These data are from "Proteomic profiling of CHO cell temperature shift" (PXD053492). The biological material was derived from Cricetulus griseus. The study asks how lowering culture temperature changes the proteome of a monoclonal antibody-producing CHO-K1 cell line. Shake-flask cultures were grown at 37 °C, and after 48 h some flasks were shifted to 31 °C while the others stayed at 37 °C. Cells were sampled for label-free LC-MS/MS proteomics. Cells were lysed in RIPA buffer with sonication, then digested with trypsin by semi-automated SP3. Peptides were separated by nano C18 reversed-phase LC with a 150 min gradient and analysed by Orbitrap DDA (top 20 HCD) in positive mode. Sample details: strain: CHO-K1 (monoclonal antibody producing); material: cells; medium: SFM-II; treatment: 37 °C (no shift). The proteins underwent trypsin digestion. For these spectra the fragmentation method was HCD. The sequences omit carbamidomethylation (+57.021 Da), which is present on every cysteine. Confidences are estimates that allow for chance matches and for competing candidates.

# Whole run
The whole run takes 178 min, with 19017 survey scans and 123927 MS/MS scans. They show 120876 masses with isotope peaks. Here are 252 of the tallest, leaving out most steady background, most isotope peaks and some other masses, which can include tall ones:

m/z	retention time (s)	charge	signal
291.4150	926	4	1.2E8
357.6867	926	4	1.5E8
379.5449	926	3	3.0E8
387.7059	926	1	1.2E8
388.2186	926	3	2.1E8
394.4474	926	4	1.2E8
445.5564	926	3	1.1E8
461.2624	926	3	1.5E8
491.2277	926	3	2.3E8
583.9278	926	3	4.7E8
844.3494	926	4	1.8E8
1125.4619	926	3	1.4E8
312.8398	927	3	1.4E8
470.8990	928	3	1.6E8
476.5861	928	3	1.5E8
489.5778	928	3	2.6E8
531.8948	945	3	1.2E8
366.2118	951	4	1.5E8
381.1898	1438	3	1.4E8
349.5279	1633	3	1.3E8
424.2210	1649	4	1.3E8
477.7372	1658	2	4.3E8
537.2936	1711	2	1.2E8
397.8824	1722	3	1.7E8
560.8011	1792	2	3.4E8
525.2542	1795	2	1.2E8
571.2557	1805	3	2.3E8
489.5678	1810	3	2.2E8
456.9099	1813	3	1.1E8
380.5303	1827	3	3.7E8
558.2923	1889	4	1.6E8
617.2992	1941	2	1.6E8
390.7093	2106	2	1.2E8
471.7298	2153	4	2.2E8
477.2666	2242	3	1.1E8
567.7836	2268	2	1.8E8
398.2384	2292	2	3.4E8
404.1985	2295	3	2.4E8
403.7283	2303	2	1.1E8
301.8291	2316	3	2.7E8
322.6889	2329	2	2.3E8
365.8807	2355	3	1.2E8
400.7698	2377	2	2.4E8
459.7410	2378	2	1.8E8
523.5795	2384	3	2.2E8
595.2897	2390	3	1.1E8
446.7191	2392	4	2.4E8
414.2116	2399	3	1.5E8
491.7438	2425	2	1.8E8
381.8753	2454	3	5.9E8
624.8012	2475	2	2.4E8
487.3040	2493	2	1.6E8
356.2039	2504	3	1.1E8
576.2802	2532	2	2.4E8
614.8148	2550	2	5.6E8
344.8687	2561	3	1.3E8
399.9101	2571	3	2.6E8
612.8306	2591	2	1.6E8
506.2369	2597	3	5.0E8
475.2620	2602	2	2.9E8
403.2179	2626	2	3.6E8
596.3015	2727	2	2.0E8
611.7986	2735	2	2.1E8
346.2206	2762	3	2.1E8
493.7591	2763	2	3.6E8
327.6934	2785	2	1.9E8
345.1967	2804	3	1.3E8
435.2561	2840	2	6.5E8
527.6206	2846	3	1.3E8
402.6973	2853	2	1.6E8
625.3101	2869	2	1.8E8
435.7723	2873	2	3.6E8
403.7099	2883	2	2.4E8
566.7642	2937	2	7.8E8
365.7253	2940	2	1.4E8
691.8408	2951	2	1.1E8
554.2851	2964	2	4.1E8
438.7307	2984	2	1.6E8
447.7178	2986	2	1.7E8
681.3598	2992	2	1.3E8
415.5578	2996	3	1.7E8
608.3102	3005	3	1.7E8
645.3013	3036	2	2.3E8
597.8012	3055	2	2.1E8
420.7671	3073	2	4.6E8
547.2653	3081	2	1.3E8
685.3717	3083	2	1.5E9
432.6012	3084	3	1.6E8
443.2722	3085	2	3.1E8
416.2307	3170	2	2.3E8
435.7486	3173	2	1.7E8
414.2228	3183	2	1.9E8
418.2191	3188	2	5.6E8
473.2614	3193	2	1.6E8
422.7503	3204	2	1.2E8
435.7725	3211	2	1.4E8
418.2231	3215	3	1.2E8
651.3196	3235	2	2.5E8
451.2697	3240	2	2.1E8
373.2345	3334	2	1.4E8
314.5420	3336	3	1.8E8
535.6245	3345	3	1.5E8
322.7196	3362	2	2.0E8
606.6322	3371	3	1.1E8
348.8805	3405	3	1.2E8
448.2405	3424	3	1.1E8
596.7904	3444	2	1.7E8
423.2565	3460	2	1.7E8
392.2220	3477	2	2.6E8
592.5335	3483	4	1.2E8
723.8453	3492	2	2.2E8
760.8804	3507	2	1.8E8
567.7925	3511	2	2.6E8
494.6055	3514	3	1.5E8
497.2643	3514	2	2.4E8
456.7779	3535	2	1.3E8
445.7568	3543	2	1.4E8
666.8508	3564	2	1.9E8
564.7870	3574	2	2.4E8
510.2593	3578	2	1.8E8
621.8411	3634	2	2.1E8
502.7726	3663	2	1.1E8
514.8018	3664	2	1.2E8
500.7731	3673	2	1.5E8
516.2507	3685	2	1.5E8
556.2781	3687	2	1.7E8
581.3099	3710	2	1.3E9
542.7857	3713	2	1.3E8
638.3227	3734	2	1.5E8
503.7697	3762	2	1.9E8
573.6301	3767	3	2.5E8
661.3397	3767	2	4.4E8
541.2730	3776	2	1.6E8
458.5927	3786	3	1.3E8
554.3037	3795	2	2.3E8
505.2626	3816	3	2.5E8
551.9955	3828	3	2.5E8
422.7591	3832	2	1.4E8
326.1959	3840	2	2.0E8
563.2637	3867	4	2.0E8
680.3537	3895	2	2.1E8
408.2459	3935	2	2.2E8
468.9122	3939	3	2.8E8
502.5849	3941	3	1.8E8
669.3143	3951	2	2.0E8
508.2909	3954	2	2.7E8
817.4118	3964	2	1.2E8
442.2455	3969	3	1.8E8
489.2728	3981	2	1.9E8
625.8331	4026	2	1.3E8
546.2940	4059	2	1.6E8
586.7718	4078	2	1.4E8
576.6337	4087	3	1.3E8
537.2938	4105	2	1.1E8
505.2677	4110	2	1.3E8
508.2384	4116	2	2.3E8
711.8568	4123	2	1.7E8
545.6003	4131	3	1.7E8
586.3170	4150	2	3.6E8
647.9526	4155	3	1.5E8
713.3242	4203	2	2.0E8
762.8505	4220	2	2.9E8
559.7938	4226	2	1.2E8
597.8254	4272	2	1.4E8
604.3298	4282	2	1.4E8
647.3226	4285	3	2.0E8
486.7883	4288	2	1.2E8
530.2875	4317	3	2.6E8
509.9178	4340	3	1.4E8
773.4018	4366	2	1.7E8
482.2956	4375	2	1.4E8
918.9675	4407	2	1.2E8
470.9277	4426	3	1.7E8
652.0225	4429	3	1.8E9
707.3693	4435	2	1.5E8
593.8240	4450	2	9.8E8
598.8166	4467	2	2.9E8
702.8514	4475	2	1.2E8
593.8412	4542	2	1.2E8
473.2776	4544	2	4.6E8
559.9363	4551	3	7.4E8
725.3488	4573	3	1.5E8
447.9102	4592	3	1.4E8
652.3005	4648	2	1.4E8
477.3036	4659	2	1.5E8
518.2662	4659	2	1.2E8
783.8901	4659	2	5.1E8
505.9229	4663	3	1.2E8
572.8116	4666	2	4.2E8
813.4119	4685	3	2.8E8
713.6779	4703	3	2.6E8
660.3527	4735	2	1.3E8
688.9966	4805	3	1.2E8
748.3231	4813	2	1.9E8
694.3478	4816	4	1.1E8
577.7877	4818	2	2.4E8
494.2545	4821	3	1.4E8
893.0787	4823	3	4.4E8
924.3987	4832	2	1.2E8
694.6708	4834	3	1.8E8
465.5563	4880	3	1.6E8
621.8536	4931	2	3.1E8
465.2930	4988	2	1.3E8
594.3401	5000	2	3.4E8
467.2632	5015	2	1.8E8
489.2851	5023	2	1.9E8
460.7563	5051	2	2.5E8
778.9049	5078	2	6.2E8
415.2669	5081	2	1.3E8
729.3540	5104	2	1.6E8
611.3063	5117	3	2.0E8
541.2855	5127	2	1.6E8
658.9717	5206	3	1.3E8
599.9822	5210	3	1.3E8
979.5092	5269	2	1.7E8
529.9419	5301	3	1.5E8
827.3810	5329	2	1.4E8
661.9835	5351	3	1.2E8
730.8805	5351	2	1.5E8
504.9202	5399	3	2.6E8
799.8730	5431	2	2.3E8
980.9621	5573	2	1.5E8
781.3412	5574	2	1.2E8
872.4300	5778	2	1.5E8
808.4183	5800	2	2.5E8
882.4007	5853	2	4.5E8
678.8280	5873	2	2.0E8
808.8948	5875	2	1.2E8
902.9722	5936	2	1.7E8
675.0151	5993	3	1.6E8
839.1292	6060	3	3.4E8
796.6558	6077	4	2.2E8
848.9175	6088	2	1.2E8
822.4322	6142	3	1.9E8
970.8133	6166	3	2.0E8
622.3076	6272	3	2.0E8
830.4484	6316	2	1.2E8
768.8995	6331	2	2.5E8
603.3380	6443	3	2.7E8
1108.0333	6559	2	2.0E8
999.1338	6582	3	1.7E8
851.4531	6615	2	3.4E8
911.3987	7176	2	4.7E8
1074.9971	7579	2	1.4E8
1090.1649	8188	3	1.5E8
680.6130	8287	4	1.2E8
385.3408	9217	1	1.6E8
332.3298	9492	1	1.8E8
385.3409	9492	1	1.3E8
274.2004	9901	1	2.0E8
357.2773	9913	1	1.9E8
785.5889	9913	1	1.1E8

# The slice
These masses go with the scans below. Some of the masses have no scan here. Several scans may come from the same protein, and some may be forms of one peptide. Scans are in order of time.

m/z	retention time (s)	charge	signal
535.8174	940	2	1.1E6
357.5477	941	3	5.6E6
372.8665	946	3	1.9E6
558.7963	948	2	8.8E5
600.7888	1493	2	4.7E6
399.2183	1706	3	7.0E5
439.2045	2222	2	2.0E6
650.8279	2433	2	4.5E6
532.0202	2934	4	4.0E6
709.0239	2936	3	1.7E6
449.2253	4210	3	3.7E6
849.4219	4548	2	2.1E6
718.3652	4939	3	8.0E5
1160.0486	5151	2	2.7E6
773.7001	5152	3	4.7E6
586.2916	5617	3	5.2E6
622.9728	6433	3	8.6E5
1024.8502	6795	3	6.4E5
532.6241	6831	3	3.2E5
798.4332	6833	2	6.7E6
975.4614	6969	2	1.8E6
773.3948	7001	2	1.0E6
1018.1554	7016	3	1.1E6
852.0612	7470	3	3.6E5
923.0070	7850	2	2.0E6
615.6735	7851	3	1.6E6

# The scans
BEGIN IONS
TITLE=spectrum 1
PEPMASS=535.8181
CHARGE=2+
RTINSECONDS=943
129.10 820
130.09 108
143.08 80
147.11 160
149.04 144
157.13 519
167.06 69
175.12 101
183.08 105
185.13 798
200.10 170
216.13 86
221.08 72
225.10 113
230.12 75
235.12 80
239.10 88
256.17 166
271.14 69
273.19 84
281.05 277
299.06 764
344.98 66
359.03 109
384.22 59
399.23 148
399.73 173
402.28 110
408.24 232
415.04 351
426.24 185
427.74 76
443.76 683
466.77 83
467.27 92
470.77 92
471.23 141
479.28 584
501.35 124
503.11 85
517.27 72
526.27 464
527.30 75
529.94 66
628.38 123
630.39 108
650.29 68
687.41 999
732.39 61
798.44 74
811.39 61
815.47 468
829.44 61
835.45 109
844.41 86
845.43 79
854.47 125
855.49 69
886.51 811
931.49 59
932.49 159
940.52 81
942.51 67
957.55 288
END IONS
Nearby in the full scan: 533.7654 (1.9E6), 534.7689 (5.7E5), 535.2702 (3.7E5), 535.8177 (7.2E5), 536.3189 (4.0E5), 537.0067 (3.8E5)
Best match: IAAQGEVVRK [almost certain, 99%]
Fragment assignments:
129.10: y1-H2O
130.09: y1-NH3
143.08: int AA
147.11: y1
157.13: a2
185.13: b2
200.10: int AQ
256.17: b3
271.14: int AAQ
384.22: b4
399.23: y7-H2O 2+
399.73: y7-NH3 2+
402.28: y3
408.24: y7 2+
443.76: y8 2+
470.77: y9-NH3 2+
479.28: y9 2+
501.35: y4
527.30: prec-NH3 2+
630.39: y5
687.41: y6
798.44: y7-NH3
815.47: y7
886.51: y8
940.52: y9-NH3
957.55: y9

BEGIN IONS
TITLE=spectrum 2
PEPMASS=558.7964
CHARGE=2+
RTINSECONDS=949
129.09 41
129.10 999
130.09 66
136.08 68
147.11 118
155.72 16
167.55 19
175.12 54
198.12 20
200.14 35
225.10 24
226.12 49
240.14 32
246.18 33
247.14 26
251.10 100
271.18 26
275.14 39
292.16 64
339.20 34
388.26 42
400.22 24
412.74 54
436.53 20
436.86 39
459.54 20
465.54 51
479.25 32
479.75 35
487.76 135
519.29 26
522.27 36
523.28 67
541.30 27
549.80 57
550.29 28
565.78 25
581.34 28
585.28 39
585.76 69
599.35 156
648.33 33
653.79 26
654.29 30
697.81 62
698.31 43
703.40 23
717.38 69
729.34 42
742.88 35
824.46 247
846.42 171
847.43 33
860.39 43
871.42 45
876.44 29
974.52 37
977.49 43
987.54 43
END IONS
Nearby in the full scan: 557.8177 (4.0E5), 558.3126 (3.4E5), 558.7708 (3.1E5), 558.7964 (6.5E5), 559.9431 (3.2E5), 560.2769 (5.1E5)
Best match: AAKEDVDAAVK [almost certain, 99%]
Fragment assignments:
129.10: y1-H2O
130.09: y1-NH3
147.11: y1
246.18: y2
271.18: b3
388.26: y4
400.22: b4
479.25: y9-NH3 2+
487.76: y9 2+
523.28: y10 2+
549.80: prec-H2O 2+
550.29: prec-NH3 2+
717.38: y7
729.34: b7
846.42: y8
871.42: b9
974.52: y9

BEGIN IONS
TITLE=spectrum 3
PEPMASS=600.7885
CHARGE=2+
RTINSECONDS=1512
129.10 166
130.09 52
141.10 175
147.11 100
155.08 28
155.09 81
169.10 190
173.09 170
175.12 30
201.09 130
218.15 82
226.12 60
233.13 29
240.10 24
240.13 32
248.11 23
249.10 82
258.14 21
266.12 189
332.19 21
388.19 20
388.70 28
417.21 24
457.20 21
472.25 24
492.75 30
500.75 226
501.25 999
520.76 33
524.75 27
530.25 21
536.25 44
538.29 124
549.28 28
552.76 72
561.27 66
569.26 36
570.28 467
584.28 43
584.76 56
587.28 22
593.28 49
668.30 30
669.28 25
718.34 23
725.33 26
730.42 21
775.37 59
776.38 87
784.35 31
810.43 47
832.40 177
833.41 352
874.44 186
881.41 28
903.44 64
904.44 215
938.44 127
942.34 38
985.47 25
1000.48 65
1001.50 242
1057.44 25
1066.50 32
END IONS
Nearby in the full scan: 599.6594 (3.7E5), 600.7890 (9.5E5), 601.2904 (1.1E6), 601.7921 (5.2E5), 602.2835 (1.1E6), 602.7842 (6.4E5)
Best match: AEPAGPETTEAK [almost certain, 99%]
Fragment assignments:
129.10: y1-H2O
130.09: y1-NH3
147.11: y1
173.09: a2
201.09: b2
218.15: y2
388.19: y7 2+
500.75: y10 2+
549.28: y5
775.37: y7
832.40: y8
903.44: y9
1000.48: y10

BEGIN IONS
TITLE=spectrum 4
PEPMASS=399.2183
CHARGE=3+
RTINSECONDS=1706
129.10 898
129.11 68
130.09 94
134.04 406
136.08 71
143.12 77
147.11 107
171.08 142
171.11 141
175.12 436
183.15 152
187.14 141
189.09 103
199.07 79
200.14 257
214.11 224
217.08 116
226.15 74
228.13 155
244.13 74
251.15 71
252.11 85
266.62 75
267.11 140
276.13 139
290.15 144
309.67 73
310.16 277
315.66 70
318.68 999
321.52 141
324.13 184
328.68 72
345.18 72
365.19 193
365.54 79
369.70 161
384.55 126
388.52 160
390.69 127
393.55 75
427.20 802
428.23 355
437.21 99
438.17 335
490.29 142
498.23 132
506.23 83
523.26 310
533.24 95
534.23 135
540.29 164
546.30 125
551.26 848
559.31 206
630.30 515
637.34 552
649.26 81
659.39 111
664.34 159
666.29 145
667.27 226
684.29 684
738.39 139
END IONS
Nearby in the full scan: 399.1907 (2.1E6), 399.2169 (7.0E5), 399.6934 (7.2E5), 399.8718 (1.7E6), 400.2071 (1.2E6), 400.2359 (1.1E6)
Best match: TDKLTPIHDR [almost certain, 99%]
Fragment assignments:
129.11: Imm-R
175.12: y1
189.09: a2
199.07: b2-H2O
214.11: y3 2+
217.08: b2
290.15: y2
310.16: y5-H2O 2+
328.68: b6 2+
345.18: b3
369.70: y6 2+
427.20: y3
490.29: y8 2+
523.26: y4-NH3
540.29: y4
559.31: b5
637.34: y5
738.39: y6

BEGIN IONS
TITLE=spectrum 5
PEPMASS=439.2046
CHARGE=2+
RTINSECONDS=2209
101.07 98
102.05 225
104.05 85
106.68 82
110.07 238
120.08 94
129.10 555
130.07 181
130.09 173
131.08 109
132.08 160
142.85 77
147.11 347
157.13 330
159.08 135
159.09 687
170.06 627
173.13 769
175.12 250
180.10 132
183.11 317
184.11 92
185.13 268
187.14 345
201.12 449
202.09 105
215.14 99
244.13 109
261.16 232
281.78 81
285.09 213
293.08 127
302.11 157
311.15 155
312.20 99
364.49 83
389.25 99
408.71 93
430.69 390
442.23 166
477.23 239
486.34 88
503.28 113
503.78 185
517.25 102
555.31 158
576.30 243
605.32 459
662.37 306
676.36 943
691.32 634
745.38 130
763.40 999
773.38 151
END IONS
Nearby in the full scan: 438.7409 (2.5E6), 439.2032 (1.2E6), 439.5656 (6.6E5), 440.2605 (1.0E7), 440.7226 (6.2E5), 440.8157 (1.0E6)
Best match: WDVSENK [almost certain, 99%]
Fragment assignments:
102.05: Imm-E
129.10: y1-H2O
130.09: y1-NH3
147.11: y1
159.09: Imm-W
244.13: y2-NH3
261.16: y2
302.11: b2
430.69: prec-NH3 2+
477.23: y4
576.30: y5
691.32: y6

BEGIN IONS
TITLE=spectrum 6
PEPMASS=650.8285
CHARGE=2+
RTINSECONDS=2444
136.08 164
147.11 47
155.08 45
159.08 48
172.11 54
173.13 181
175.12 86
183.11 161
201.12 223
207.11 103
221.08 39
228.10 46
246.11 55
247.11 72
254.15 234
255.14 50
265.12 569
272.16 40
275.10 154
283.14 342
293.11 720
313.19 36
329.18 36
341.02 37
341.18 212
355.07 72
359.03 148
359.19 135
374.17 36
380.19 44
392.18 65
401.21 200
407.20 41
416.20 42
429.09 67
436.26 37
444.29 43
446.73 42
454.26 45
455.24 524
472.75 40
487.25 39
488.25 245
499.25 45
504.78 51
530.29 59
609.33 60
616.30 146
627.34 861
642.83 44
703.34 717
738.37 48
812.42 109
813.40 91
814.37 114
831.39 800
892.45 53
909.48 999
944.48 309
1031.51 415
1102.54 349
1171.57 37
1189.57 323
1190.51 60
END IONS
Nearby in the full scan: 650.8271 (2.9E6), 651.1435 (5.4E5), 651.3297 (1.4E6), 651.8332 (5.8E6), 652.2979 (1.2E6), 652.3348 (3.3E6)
Best match: EYVPGQPPASQK [almost certain, 99%]
Fragment assignments:
136.08: Imm-Y
147.11: y1
155.08: int PG
159.08: int AS
254.15: int VPG
265.12: a2
275.10: b2-H2O
283.14: int PGQ
293.11: b2
374.17: b3-H2O
380.19: int PGQP
392.18: b3
446.73: y9-NH3 2+
455.24: y9 2+
504.78: y10 2+
530.29: y5
609.33: y6-H2O
627.34: y6
738.37: y7-NH3
812.42: y8
892.45: y9-NH3
909.48: y9

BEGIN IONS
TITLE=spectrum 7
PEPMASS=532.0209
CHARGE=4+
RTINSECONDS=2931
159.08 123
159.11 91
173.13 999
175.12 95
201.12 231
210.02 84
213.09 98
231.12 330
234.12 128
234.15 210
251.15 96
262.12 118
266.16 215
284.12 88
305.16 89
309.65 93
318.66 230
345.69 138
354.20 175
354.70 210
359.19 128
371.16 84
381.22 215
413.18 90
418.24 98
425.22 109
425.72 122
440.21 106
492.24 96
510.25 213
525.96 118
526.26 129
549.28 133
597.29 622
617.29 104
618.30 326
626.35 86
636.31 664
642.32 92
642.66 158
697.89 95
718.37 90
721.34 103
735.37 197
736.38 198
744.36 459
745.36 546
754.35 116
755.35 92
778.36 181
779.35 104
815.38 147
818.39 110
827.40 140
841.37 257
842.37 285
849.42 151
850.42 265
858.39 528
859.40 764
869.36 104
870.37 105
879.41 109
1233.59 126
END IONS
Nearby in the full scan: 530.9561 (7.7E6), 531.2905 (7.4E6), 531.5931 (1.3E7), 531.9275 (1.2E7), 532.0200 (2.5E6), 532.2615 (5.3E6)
Best match: SLTGIEYKPVSATGSEDKDK [highly likely, 90%]
Fragment assignments:
173.13: a2
201.12: b2
359.19: b4
440.21: y8 2+
617.29: y12 2+
642.32: y18 3+
642.66: y18 3+ isotope
721.34: y6
754.35: y14-NH3 2+
778.36: y7
818.39: y15-H2O 2+
827.40: y15 2+
859.40: b17-H2O 2+
879.41: y8
1233.59: y12
Apparently also in the isolation window: KHPDASVNFSEFSK (3+), giving b2 266.16, y3 381.22, b5 549.28, y5 597.29, b6 636.31, y6 744.36, b8 849.42, y7 858.39

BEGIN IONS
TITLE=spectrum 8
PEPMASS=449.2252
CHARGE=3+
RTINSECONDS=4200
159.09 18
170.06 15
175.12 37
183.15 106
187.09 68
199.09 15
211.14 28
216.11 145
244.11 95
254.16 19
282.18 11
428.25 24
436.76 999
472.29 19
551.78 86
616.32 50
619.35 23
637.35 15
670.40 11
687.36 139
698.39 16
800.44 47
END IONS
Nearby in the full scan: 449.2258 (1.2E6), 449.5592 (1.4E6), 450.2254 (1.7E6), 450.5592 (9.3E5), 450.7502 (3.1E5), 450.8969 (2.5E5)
Best match: GWDDPRFPTVR [almost certain, 99%]
Fragment assignments:
159.09: Imm-W
175.12: y1
216.11: a2
244.11: b2
254.16: int PR
428.25: y7-NH3 2+
436.76: y7 2+
472.29: y4
551.78: y9 2+
619.35: y5

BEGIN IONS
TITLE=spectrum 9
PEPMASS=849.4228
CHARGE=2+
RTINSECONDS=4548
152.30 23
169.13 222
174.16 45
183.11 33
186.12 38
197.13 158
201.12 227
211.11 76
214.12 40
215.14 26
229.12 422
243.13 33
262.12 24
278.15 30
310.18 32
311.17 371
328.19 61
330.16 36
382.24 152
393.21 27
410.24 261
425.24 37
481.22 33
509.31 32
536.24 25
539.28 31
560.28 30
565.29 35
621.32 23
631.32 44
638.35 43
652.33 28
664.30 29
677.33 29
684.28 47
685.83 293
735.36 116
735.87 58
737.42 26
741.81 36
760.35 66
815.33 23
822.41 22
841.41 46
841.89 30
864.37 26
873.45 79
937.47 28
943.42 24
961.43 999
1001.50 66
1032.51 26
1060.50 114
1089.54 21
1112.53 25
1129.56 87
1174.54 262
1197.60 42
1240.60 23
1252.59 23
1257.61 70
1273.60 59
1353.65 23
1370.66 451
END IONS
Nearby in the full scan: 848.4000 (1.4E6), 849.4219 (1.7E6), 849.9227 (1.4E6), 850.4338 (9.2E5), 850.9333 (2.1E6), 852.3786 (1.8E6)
Best match: EVVPVNVPEAQEEMK [almost certain, 99%]
Fragment assignments:
169.13: int VP-CO
186.12: int VN-CO
197.13: int VP
201.12: a2
211.11: b2-H2O
214.12: int VN
229.12: b2
278.15: y2
310.18: b3-H2O
311.17: int PVN
328.19: b3
410.24: int VPVN
425.24: b4
481.22: y8 2+
536.24: y4
621.32: b6-NH3
638.35: b6
664.30: y5
684.28: int PEAQEE
685.83: y12 2+
737.42: b7
864.37: y7
943.42: y8-H2O
961.43: y8
1060.50: y9
1174.54: y10
1273.60: y11
1370.66: y12

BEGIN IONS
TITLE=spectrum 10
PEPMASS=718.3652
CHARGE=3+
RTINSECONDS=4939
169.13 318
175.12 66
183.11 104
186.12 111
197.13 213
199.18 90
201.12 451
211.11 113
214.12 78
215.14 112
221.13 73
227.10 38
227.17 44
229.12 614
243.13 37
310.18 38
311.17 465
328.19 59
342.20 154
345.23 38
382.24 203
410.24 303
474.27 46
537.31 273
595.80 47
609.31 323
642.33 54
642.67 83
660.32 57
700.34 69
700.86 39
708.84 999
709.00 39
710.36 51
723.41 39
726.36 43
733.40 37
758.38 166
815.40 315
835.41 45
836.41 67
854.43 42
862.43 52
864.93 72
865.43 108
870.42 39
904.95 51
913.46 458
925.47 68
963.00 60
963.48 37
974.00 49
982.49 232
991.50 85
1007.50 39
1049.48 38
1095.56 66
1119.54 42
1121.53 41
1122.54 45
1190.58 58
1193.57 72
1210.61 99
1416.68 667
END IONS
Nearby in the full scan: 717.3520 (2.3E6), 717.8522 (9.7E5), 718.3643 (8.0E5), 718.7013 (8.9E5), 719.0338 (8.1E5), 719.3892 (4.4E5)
Against scan 9, the neutral mass is about 455.24 Da heavier. Shared peaks include scan 9's b2 and b3. Shifted by that mass, divided by the ion's charge: scan 9's y2 to 733.40 (y6 here), y4 to 991.50 (y8 here), y5 to 1119.54 (y9 here), y8 to 1416.68 (y12 here), y8 2+ to 708.84 (y12 2+ here).
Best match: EVVPVNVPEAQEEMKEVAR [almost certain, 99%]
Fragment assignments:
169.13: int VP-CO
175.12: y1
186.12: int VN-CO
197.13: int VP
201.12: a2
211.11: b2-H2O
214.12: int VN
227.10: int PE
229.12: b2
310.18: b3-H2O
311.17: int PVN
328.19: b3
345.23: y3
410.24: int VPVN
474.27: y4
595.80: y10 2+
609.31: y16 3+
642.33: y17 3+
642.67: y17 3+ isotope
660.32: y11 2+
700.34: y12-NH3 2+
708.84: y12 2+
733.40: y6
758.38: y13 2+
815.40: y14 2+
862.43: y7
864.93: y15 2+
865.43: y15 2+ isotope
904.95: b16 2+
913.46: y16 2+
963.00: y17 2+
991.50: y8
1119.54: y9
1190.58: y10
1416.68: y12

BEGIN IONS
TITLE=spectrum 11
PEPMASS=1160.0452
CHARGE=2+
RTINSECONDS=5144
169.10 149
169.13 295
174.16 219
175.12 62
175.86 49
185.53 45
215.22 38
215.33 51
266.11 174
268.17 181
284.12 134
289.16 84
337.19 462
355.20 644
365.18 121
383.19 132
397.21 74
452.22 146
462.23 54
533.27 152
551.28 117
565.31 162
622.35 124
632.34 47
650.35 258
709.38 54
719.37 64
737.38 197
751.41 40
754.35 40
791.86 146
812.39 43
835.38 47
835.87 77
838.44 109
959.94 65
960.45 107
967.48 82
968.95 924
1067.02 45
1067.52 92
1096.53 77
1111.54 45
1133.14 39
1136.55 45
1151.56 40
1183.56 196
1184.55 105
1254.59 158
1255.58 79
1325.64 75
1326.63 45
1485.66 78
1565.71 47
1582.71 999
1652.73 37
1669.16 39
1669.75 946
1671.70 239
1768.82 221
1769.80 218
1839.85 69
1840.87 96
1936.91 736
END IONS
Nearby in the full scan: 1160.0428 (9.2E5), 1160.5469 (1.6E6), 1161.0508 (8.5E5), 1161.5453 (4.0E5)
Best match: EGPVPAVSPCAASEESSVLYNR [almost certain, 99%]
Fragment assignments:
169.10: int PA
175.12: y1
266.11: b3-H2O
268.17: int VPA
284.12: b3
289.16: y2
355.20: a4
365.18: b4-H2O
383.19: b4
452.22: y3
462.23: b5-H2O
533.27: b6-H2O
551.28: b6
565.31: y4
622.35: a7
632.34: b7-H2O
650.35: b7
719.37: b8-H2O
737.38: b8
751.41: y6
791.86: y14 2+
835.38: y15 2+
835.87: y15 2+ isotope
838.44: y7
959.94: y18-H2O 2+
960.45: y18-NH3 2+
967.48: y8
968.95: y18 2+
1067.02: y20 2+
1067.52: y20 2+ isotope
1096.53: y9
1136.55: b12
1183.56: y10
1254.59: y11
1325.64: y12
1485.66: y13
1565.71: y14-NH3
1582.71: y14
1652.73: y15-NH3
1669.75: y15
1768.82: y16
1839.85: y17
1840.87: y17 isotope
1936.91: y18

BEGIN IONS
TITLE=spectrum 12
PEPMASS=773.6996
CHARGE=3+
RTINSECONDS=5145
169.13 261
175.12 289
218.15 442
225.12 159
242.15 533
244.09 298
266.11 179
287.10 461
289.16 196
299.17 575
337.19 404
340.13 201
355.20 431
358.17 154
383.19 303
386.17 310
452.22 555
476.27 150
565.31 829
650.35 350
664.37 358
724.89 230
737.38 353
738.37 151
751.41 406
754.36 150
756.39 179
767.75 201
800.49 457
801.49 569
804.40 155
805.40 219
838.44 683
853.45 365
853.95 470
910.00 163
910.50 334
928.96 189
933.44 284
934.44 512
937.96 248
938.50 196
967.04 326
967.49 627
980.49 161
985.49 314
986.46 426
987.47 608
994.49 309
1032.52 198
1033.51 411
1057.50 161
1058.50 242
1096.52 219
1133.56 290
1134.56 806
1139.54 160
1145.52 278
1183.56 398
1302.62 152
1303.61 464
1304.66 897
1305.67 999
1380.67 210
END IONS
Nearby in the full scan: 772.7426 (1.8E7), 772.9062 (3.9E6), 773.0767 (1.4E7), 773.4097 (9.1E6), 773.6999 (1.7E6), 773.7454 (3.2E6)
Same neutral mass as scan 11, at another charge and at about the same time. Shared peaks include scan 11's y2, y3, y4, y6, y7, y8, y9 and y10.
Best match: EGPVPAVSPCAASEESSVLYNR [almost certain, 99%]
Fragment assignments:
175.12: y1
266.11: b3-H2O
289.16: y2
355.20: a4
383.19: b4
452.22: y3
565.31: y4
650.35: b7
664.37: y5
737.38: b8
751.41: y6
838.44: y7
967.49: y8
1058.50: y20-NH3 2+
1096.52: y9
1183.56: y10

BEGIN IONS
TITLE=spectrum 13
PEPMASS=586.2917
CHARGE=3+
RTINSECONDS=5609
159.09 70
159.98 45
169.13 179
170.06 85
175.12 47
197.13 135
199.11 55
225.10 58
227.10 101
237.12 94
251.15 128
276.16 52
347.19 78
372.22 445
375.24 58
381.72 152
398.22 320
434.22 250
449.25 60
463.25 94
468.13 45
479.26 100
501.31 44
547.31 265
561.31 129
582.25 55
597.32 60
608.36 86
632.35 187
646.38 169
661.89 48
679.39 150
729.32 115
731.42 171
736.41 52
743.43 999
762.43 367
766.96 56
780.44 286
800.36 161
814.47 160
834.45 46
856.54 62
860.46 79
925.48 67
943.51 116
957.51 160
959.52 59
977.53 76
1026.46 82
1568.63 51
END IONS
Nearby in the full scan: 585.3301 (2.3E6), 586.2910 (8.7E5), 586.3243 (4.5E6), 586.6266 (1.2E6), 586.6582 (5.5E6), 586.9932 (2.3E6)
Best match: SHIEDFAPEVAWVTR [almost certain, 99%]
Fragment assignments:
159.09: Imm-W
175.12: y1
225.10: b2
375.24: y3
479.26: y8 2+
561.31: y4
582.25: b5
632.35: y5
729.32: b6
731.42: y6
800.36: b7
860.46: y7
957.51: y8
1026.46: b9
Apparently also in the isolation window: IHFPLATYAPVISAEK (3+), giving b2 251.15, y3 347.19, b3 398.22, y4 434.22, y5 547.31, b5 608.36, y6 646.38, b6 679.39, y7 743.43, b7 780.44, y8 814.47, b8 943.51, y9 977.53

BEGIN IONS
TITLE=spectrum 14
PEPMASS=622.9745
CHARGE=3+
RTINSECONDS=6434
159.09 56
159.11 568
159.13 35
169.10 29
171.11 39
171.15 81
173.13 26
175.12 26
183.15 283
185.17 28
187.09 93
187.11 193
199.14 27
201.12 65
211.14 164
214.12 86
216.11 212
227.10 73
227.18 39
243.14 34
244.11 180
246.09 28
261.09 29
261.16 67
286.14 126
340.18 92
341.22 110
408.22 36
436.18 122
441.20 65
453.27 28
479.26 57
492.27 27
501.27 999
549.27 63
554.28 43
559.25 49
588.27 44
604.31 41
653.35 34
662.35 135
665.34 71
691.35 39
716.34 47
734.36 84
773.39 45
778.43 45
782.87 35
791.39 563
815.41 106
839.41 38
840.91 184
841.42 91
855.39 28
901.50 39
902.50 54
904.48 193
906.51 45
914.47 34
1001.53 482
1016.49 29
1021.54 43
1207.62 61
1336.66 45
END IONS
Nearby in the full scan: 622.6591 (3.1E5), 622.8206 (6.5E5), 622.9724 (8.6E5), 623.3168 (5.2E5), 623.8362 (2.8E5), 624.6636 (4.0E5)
Best match: SVVNMEWDKIWAFNK [almost certain, 99%]
Fragment assignments:
159.09: Imm-W
159.11: a2
169.10: b2-H2O
187.11: b2
261.16: y2
408.22: y3
479.26: y4
559.25: int EWDK
604.31: y9 2+
665.34: y5
734.36: y11 2+
778.43: y6
782.87: y12-NH3 2+
791.39: y12 2+
840.91: y13 2+
906.51: y7
1021.54: y8
1207.62: y9
1336.66: y10

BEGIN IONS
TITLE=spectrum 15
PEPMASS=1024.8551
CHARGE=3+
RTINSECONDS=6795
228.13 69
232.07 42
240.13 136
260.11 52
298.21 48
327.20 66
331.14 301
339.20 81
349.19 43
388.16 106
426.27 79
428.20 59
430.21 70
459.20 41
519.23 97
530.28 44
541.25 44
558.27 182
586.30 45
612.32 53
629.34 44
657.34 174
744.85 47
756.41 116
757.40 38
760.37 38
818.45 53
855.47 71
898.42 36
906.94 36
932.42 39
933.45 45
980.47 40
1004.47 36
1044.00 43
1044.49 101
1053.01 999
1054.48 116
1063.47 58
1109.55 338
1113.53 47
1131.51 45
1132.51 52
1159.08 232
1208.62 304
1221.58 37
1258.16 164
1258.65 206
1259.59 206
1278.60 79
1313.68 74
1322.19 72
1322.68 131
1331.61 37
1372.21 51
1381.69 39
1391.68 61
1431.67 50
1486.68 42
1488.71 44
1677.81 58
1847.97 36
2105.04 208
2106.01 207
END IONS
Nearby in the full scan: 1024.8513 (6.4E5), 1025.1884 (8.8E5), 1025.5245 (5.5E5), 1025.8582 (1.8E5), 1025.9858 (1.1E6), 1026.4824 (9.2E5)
Best match: VACVQVVVIPCGITNALSEEDREALMAK [highly likely, 90%]
Fragment assignments:
228.13: int VQ
232.07: int AC
260.11: int CV
298.21: int VVV
327.20: int VQV
331.14: b3
349.19: y3
388.16: int CVQ
426.27: int VQVV
428.20: int IPCG
430.21: b4
459.20: int ACVQ
530.28: a5
541.25: b5-NH3
558.27: b5
629.34: a6
657.34: b6
756.41: b7
818.45: y7
855.47: b8
1004.47: y18 2+
1044.00: y19-H2O 2+
1044.49: y19-NH3 2+
1053.01: y19 2+
1109.55: y20 2+
1159.08: y21 2+
1208.62: y22 2+
1258.16: y23 2+
1278.60: y11
1313.68: y24-NH3 2+
1322.19: y24 2+
1391.68: y12
1677.81: y15
2105.04: y19

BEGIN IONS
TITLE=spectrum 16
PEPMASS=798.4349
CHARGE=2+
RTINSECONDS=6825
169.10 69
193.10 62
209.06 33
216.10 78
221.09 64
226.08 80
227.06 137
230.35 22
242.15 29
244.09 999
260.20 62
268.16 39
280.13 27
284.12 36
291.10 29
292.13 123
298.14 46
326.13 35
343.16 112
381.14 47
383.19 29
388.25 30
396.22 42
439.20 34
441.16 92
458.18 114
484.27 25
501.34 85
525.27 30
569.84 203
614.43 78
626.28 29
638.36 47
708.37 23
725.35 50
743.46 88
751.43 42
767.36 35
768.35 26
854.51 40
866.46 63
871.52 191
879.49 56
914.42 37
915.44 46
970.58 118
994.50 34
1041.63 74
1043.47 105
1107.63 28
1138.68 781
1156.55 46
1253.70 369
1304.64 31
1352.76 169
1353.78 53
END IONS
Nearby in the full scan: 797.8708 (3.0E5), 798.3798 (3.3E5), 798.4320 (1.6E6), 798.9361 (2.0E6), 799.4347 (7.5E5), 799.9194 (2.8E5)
Best match: DQVDPAVQELLQLK [almost certain, 99%]
Fragment assignments:
169.10: int PA
216.10: a2
226.08: b2-H2O
227.06: b2-NH3
242.15: int LQ
244.09: b2
260.20: y2
268.16: int PAV
284.12: int DPA
326.13: b3-NH3
343.16: b3
383.19: int VDPA
388.25: y3
396.22: int PAVQ
441.16: b4-NH3
458.18: b4
501.34: y4
569.84: y10 2+
614.43: y5
626.28: b6
725.35: b7
743.46: y6
854.51: y7-NH3
871.52: y7
970.58: y8
1041.63: y9
1138.68: y10
1253.70: y11
1352.76: y12
Apparently also in the isolation window: GYAFIEFASFEDAK (2+), giving b2 221.09, b3 292.13, y7 767.36, y9 1043.47, y10 1156.55

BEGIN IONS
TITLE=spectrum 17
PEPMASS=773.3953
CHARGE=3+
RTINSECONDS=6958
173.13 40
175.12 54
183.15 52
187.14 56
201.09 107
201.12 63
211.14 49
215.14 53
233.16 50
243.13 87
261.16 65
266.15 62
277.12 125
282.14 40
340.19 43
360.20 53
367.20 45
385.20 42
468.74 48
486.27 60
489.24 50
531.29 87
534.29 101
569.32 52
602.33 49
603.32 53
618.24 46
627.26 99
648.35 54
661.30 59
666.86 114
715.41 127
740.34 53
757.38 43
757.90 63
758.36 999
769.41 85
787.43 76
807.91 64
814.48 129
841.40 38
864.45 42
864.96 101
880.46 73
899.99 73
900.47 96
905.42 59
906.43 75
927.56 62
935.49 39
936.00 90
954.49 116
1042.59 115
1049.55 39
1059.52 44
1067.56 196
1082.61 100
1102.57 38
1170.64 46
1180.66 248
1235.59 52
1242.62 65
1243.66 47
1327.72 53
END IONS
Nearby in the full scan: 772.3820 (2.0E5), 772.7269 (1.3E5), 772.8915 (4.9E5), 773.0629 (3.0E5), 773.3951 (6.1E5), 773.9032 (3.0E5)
Best match: LSSCAALTSALTELNHCLSLR with an M+1 precursor [highly likely, 90%]
Fragment assignments:
173.13: a2
175.12: y1
201.12: b2
648.35: y5
757.38: y13 2+
807.91: y14 2+
864.45: y15 2+
864.96: y15 2+ isotope
899.99: y16 2+
906.43: b17-H2O 2+
935.49: y17 2+
936.00: y17 2+ isotope
1242.62: y10

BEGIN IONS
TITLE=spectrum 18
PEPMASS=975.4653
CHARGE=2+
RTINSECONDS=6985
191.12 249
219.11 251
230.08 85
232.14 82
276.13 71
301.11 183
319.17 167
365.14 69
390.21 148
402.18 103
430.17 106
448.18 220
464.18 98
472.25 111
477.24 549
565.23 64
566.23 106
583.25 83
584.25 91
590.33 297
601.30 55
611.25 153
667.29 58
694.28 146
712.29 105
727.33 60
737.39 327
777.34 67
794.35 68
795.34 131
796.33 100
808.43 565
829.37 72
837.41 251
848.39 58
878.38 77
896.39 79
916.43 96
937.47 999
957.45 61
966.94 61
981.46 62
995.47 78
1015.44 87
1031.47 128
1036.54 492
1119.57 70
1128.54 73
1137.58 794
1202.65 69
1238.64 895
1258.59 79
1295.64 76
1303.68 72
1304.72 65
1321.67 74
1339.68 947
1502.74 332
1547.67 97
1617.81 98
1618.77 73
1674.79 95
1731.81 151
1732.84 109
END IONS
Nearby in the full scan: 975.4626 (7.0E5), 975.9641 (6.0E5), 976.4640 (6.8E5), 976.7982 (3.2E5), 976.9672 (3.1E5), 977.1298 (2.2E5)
Best match: FAGGDYTTTVEAFISASGR [almost certain, 99%]
Fragment assignments:
191.12: a2
219.11: b2
230.08: int GGD
232.14: y2
276.13: b3
301.11: int AGGD
319.17: y3
390.21: y4
430.17: b5-H2O
448.18: b5
477.24: y5
583.25: a6
590.33: y6
611.25: b6
694.28: b7-H2O
712.29: b7
737.39: y7
808.43: y8
937.47: y9
966.94: prec-NH3 2+
1036.54: y10
1119.57: y11-H2O
1137.58: y11
1238.64: y12
1321.67: y13-H2O
1339.68: y13
1502.74: y14
1674.79: y16
1731.81: y17

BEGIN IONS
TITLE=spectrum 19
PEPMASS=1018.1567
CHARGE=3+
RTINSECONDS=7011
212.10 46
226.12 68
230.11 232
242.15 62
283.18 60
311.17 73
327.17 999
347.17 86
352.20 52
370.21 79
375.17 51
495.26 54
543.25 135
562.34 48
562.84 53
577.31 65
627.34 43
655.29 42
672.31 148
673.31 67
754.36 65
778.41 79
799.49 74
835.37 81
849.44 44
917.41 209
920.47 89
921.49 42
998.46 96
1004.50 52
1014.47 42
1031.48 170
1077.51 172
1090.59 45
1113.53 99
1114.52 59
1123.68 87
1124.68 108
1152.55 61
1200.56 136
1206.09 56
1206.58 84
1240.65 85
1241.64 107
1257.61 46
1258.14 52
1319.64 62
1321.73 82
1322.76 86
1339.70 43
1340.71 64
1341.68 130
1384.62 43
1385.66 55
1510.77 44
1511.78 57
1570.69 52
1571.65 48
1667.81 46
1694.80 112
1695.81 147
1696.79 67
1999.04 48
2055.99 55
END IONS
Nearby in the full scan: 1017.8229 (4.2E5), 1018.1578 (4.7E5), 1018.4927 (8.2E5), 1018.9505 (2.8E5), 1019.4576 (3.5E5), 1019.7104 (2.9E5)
Best match: no confident match

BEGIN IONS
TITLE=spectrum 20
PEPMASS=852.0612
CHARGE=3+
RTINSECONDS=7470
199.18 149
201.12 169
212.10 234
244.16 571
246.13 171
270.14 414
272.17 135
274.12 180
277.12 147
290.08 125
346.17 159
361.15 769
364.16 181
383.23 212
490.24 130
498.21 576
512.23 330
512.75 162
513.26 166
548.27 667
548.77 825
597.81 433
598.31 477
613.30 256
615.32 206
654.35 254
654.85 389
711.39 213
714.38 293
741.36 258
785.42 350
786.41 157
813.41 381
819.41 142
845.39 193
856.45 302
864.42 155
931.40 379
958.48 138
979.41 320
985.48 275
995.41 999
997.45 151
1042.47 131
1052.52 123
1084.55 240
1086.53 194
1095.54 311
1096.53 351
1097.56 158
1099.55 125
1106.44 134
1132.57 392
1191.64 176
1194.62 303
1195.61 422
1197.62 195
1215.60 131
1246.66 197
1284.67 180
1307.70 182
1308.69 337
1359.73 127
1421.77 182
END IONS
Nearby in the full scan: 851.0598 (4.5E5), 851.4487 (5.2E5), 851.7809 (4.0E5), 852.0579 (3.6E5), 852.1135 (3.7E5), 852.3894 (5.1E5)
Best match: SLCIPFTPLCELQPGAM(ox)CVCGK [about even, 60%]
Fragment assignments:
201.12: b2
361.15: b3
364.16: y3
498.21: y9 2+
819.41: b7
931.40: y9-CH4SO
995.41: y9
1106.44: y10-NH3
Apparently also in the isolation window: RLEEGDLPNAVLLFEAAVQQDPK (3+), giving y2 244.16, y6 714.38, b7 813.41, y8 856.45, y9 985.48, b10 1095.54

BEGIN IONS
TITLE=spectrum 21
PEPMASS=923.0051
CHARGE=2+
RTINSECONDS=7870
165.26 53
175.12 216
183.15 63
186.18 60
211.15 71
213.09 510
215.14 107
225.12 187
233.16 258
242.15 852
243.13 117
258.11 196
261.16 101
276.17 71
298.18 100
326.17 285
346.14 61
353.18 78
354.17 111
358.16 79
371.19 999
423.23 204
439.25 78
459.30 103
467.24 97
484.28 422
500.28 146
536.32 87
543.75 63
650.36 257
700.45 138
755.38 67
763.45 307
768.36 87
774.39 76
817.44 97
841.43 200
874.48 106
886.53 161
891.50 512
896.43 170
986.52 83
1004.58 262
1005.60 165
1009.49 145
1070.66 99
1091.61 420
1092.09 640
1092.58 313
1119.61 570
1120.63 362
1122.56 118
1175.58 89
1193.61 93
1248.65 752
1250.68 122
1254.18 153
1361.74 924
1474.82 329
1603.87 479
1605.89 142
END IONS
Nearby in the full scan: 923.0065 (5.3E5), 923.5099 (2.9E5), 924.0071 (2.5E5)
Best match: LQEILEDIQLNLFTR [almost certain, 99%]
Fragment assignments:
175.12: y1
215.14: int EI-CO
225.12: b2-NH3
233.16: int LF-CO
242.15: b2
243.13: int EI
258.11: int QE
261.16: int LF
276.17: y2
353.18: b3-H2O
354.17: b3-NH3
358.16: int LED
371.19: b3
423.23: y3
484.28: b4
536.32: y4
650.36: y5
763.45: y6
841.43: b7
874.48: y7-NH3
891.50: y7
1004.58: y8
1119.61: y9
1248.65: y10
1361.74: y11
1474.82: y12
1603.87: y13

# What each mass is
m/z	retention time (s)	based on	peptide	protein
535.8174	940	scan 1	IAAQGEVVRK	EPRS1
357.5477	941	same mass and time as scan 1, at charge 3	IAAQGEVVRK	EPRS1
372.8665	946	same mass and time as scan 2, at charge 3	AAKEDVDAAVK	EPRS1
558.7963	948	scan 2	AAKEDVDAAVK	EPRS1
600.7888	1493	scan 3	AEPAGPETTEAK	EPRS1
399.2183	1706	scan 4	TDKLTPIHDR	Psmb6
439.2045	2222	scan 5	WDVSENK	EPRS1
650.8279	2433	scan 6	EYVPGQPPASQK	EPRS1
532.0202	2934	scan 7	SLTGIEYKPVSATGSEDKDK	EPRS1
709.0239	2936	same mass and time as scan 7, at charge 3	SLTGIEYKPVSATGSEDKDK	EPRS1
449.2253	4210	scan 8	GWDDPRFPTVR	EPRS1
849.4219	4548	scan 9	EVVPVNVPEAQEEMK	EPRS1
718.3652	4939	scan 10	EVVPVNVPEAQEEMKEVAR	EPRS1
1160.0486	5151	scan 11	EGPVPAVSPCAASEESSVLYNR	EPRS1
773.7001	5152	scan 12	EGPVPAVSPCAASEESSVLYNR	EPRS1
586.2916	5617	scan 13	SHIEDFAPEVAWVTR	EPRS1
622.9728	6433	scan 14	SVVNMEWDKIWAFNK	EPRS1
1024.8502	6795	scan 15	VACVQVVVIPCGITNALSEEDREALMAK	EPRS1
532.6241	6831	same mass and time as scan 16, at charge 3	DQVDPAVQELLQLK	EPRS1
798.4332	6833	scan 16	DQVDPAVQELLQLK	EPRS1
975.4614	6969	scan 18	FAGGDYTTTVEAFISASGR	EPRS1
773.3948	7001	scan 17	LSSCAALTSALTELNHCLSLR with an M+1 precursor	EPRS1
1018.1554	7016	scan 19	unlabelled	-
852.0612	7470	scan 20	SLCIPFTPLCELQPGAM(ox)CVCGK (uncertain)	EPRS1, if the peptide is right
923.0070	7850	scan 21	LQEILEDIQLNLFTR	EPRS1
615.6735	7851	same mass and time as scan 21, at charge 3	LQEILEDIQLNLFTR	EPRS1

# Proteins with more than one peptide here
- Scans 1, 2, 3, 5, 6, 7, 8, 9, 10, 11, 12, 13, 14, 15, 16, 17, 18 and 21: 17 peptides of Bifunctional glutamate/proline--tRNA ligase (EPRS1, Q7SIA2). These scans cover residues 89-109, 167-173, 449-459, 483-497, 514-532, 734-755, 771-781, 829-838, 870-881, 890-901, 925-938, 943-962, 1091-1105, 1215-1233, 1298-1325 and 1400-1414 of its 1511 residues. Scan 20 may belong here too.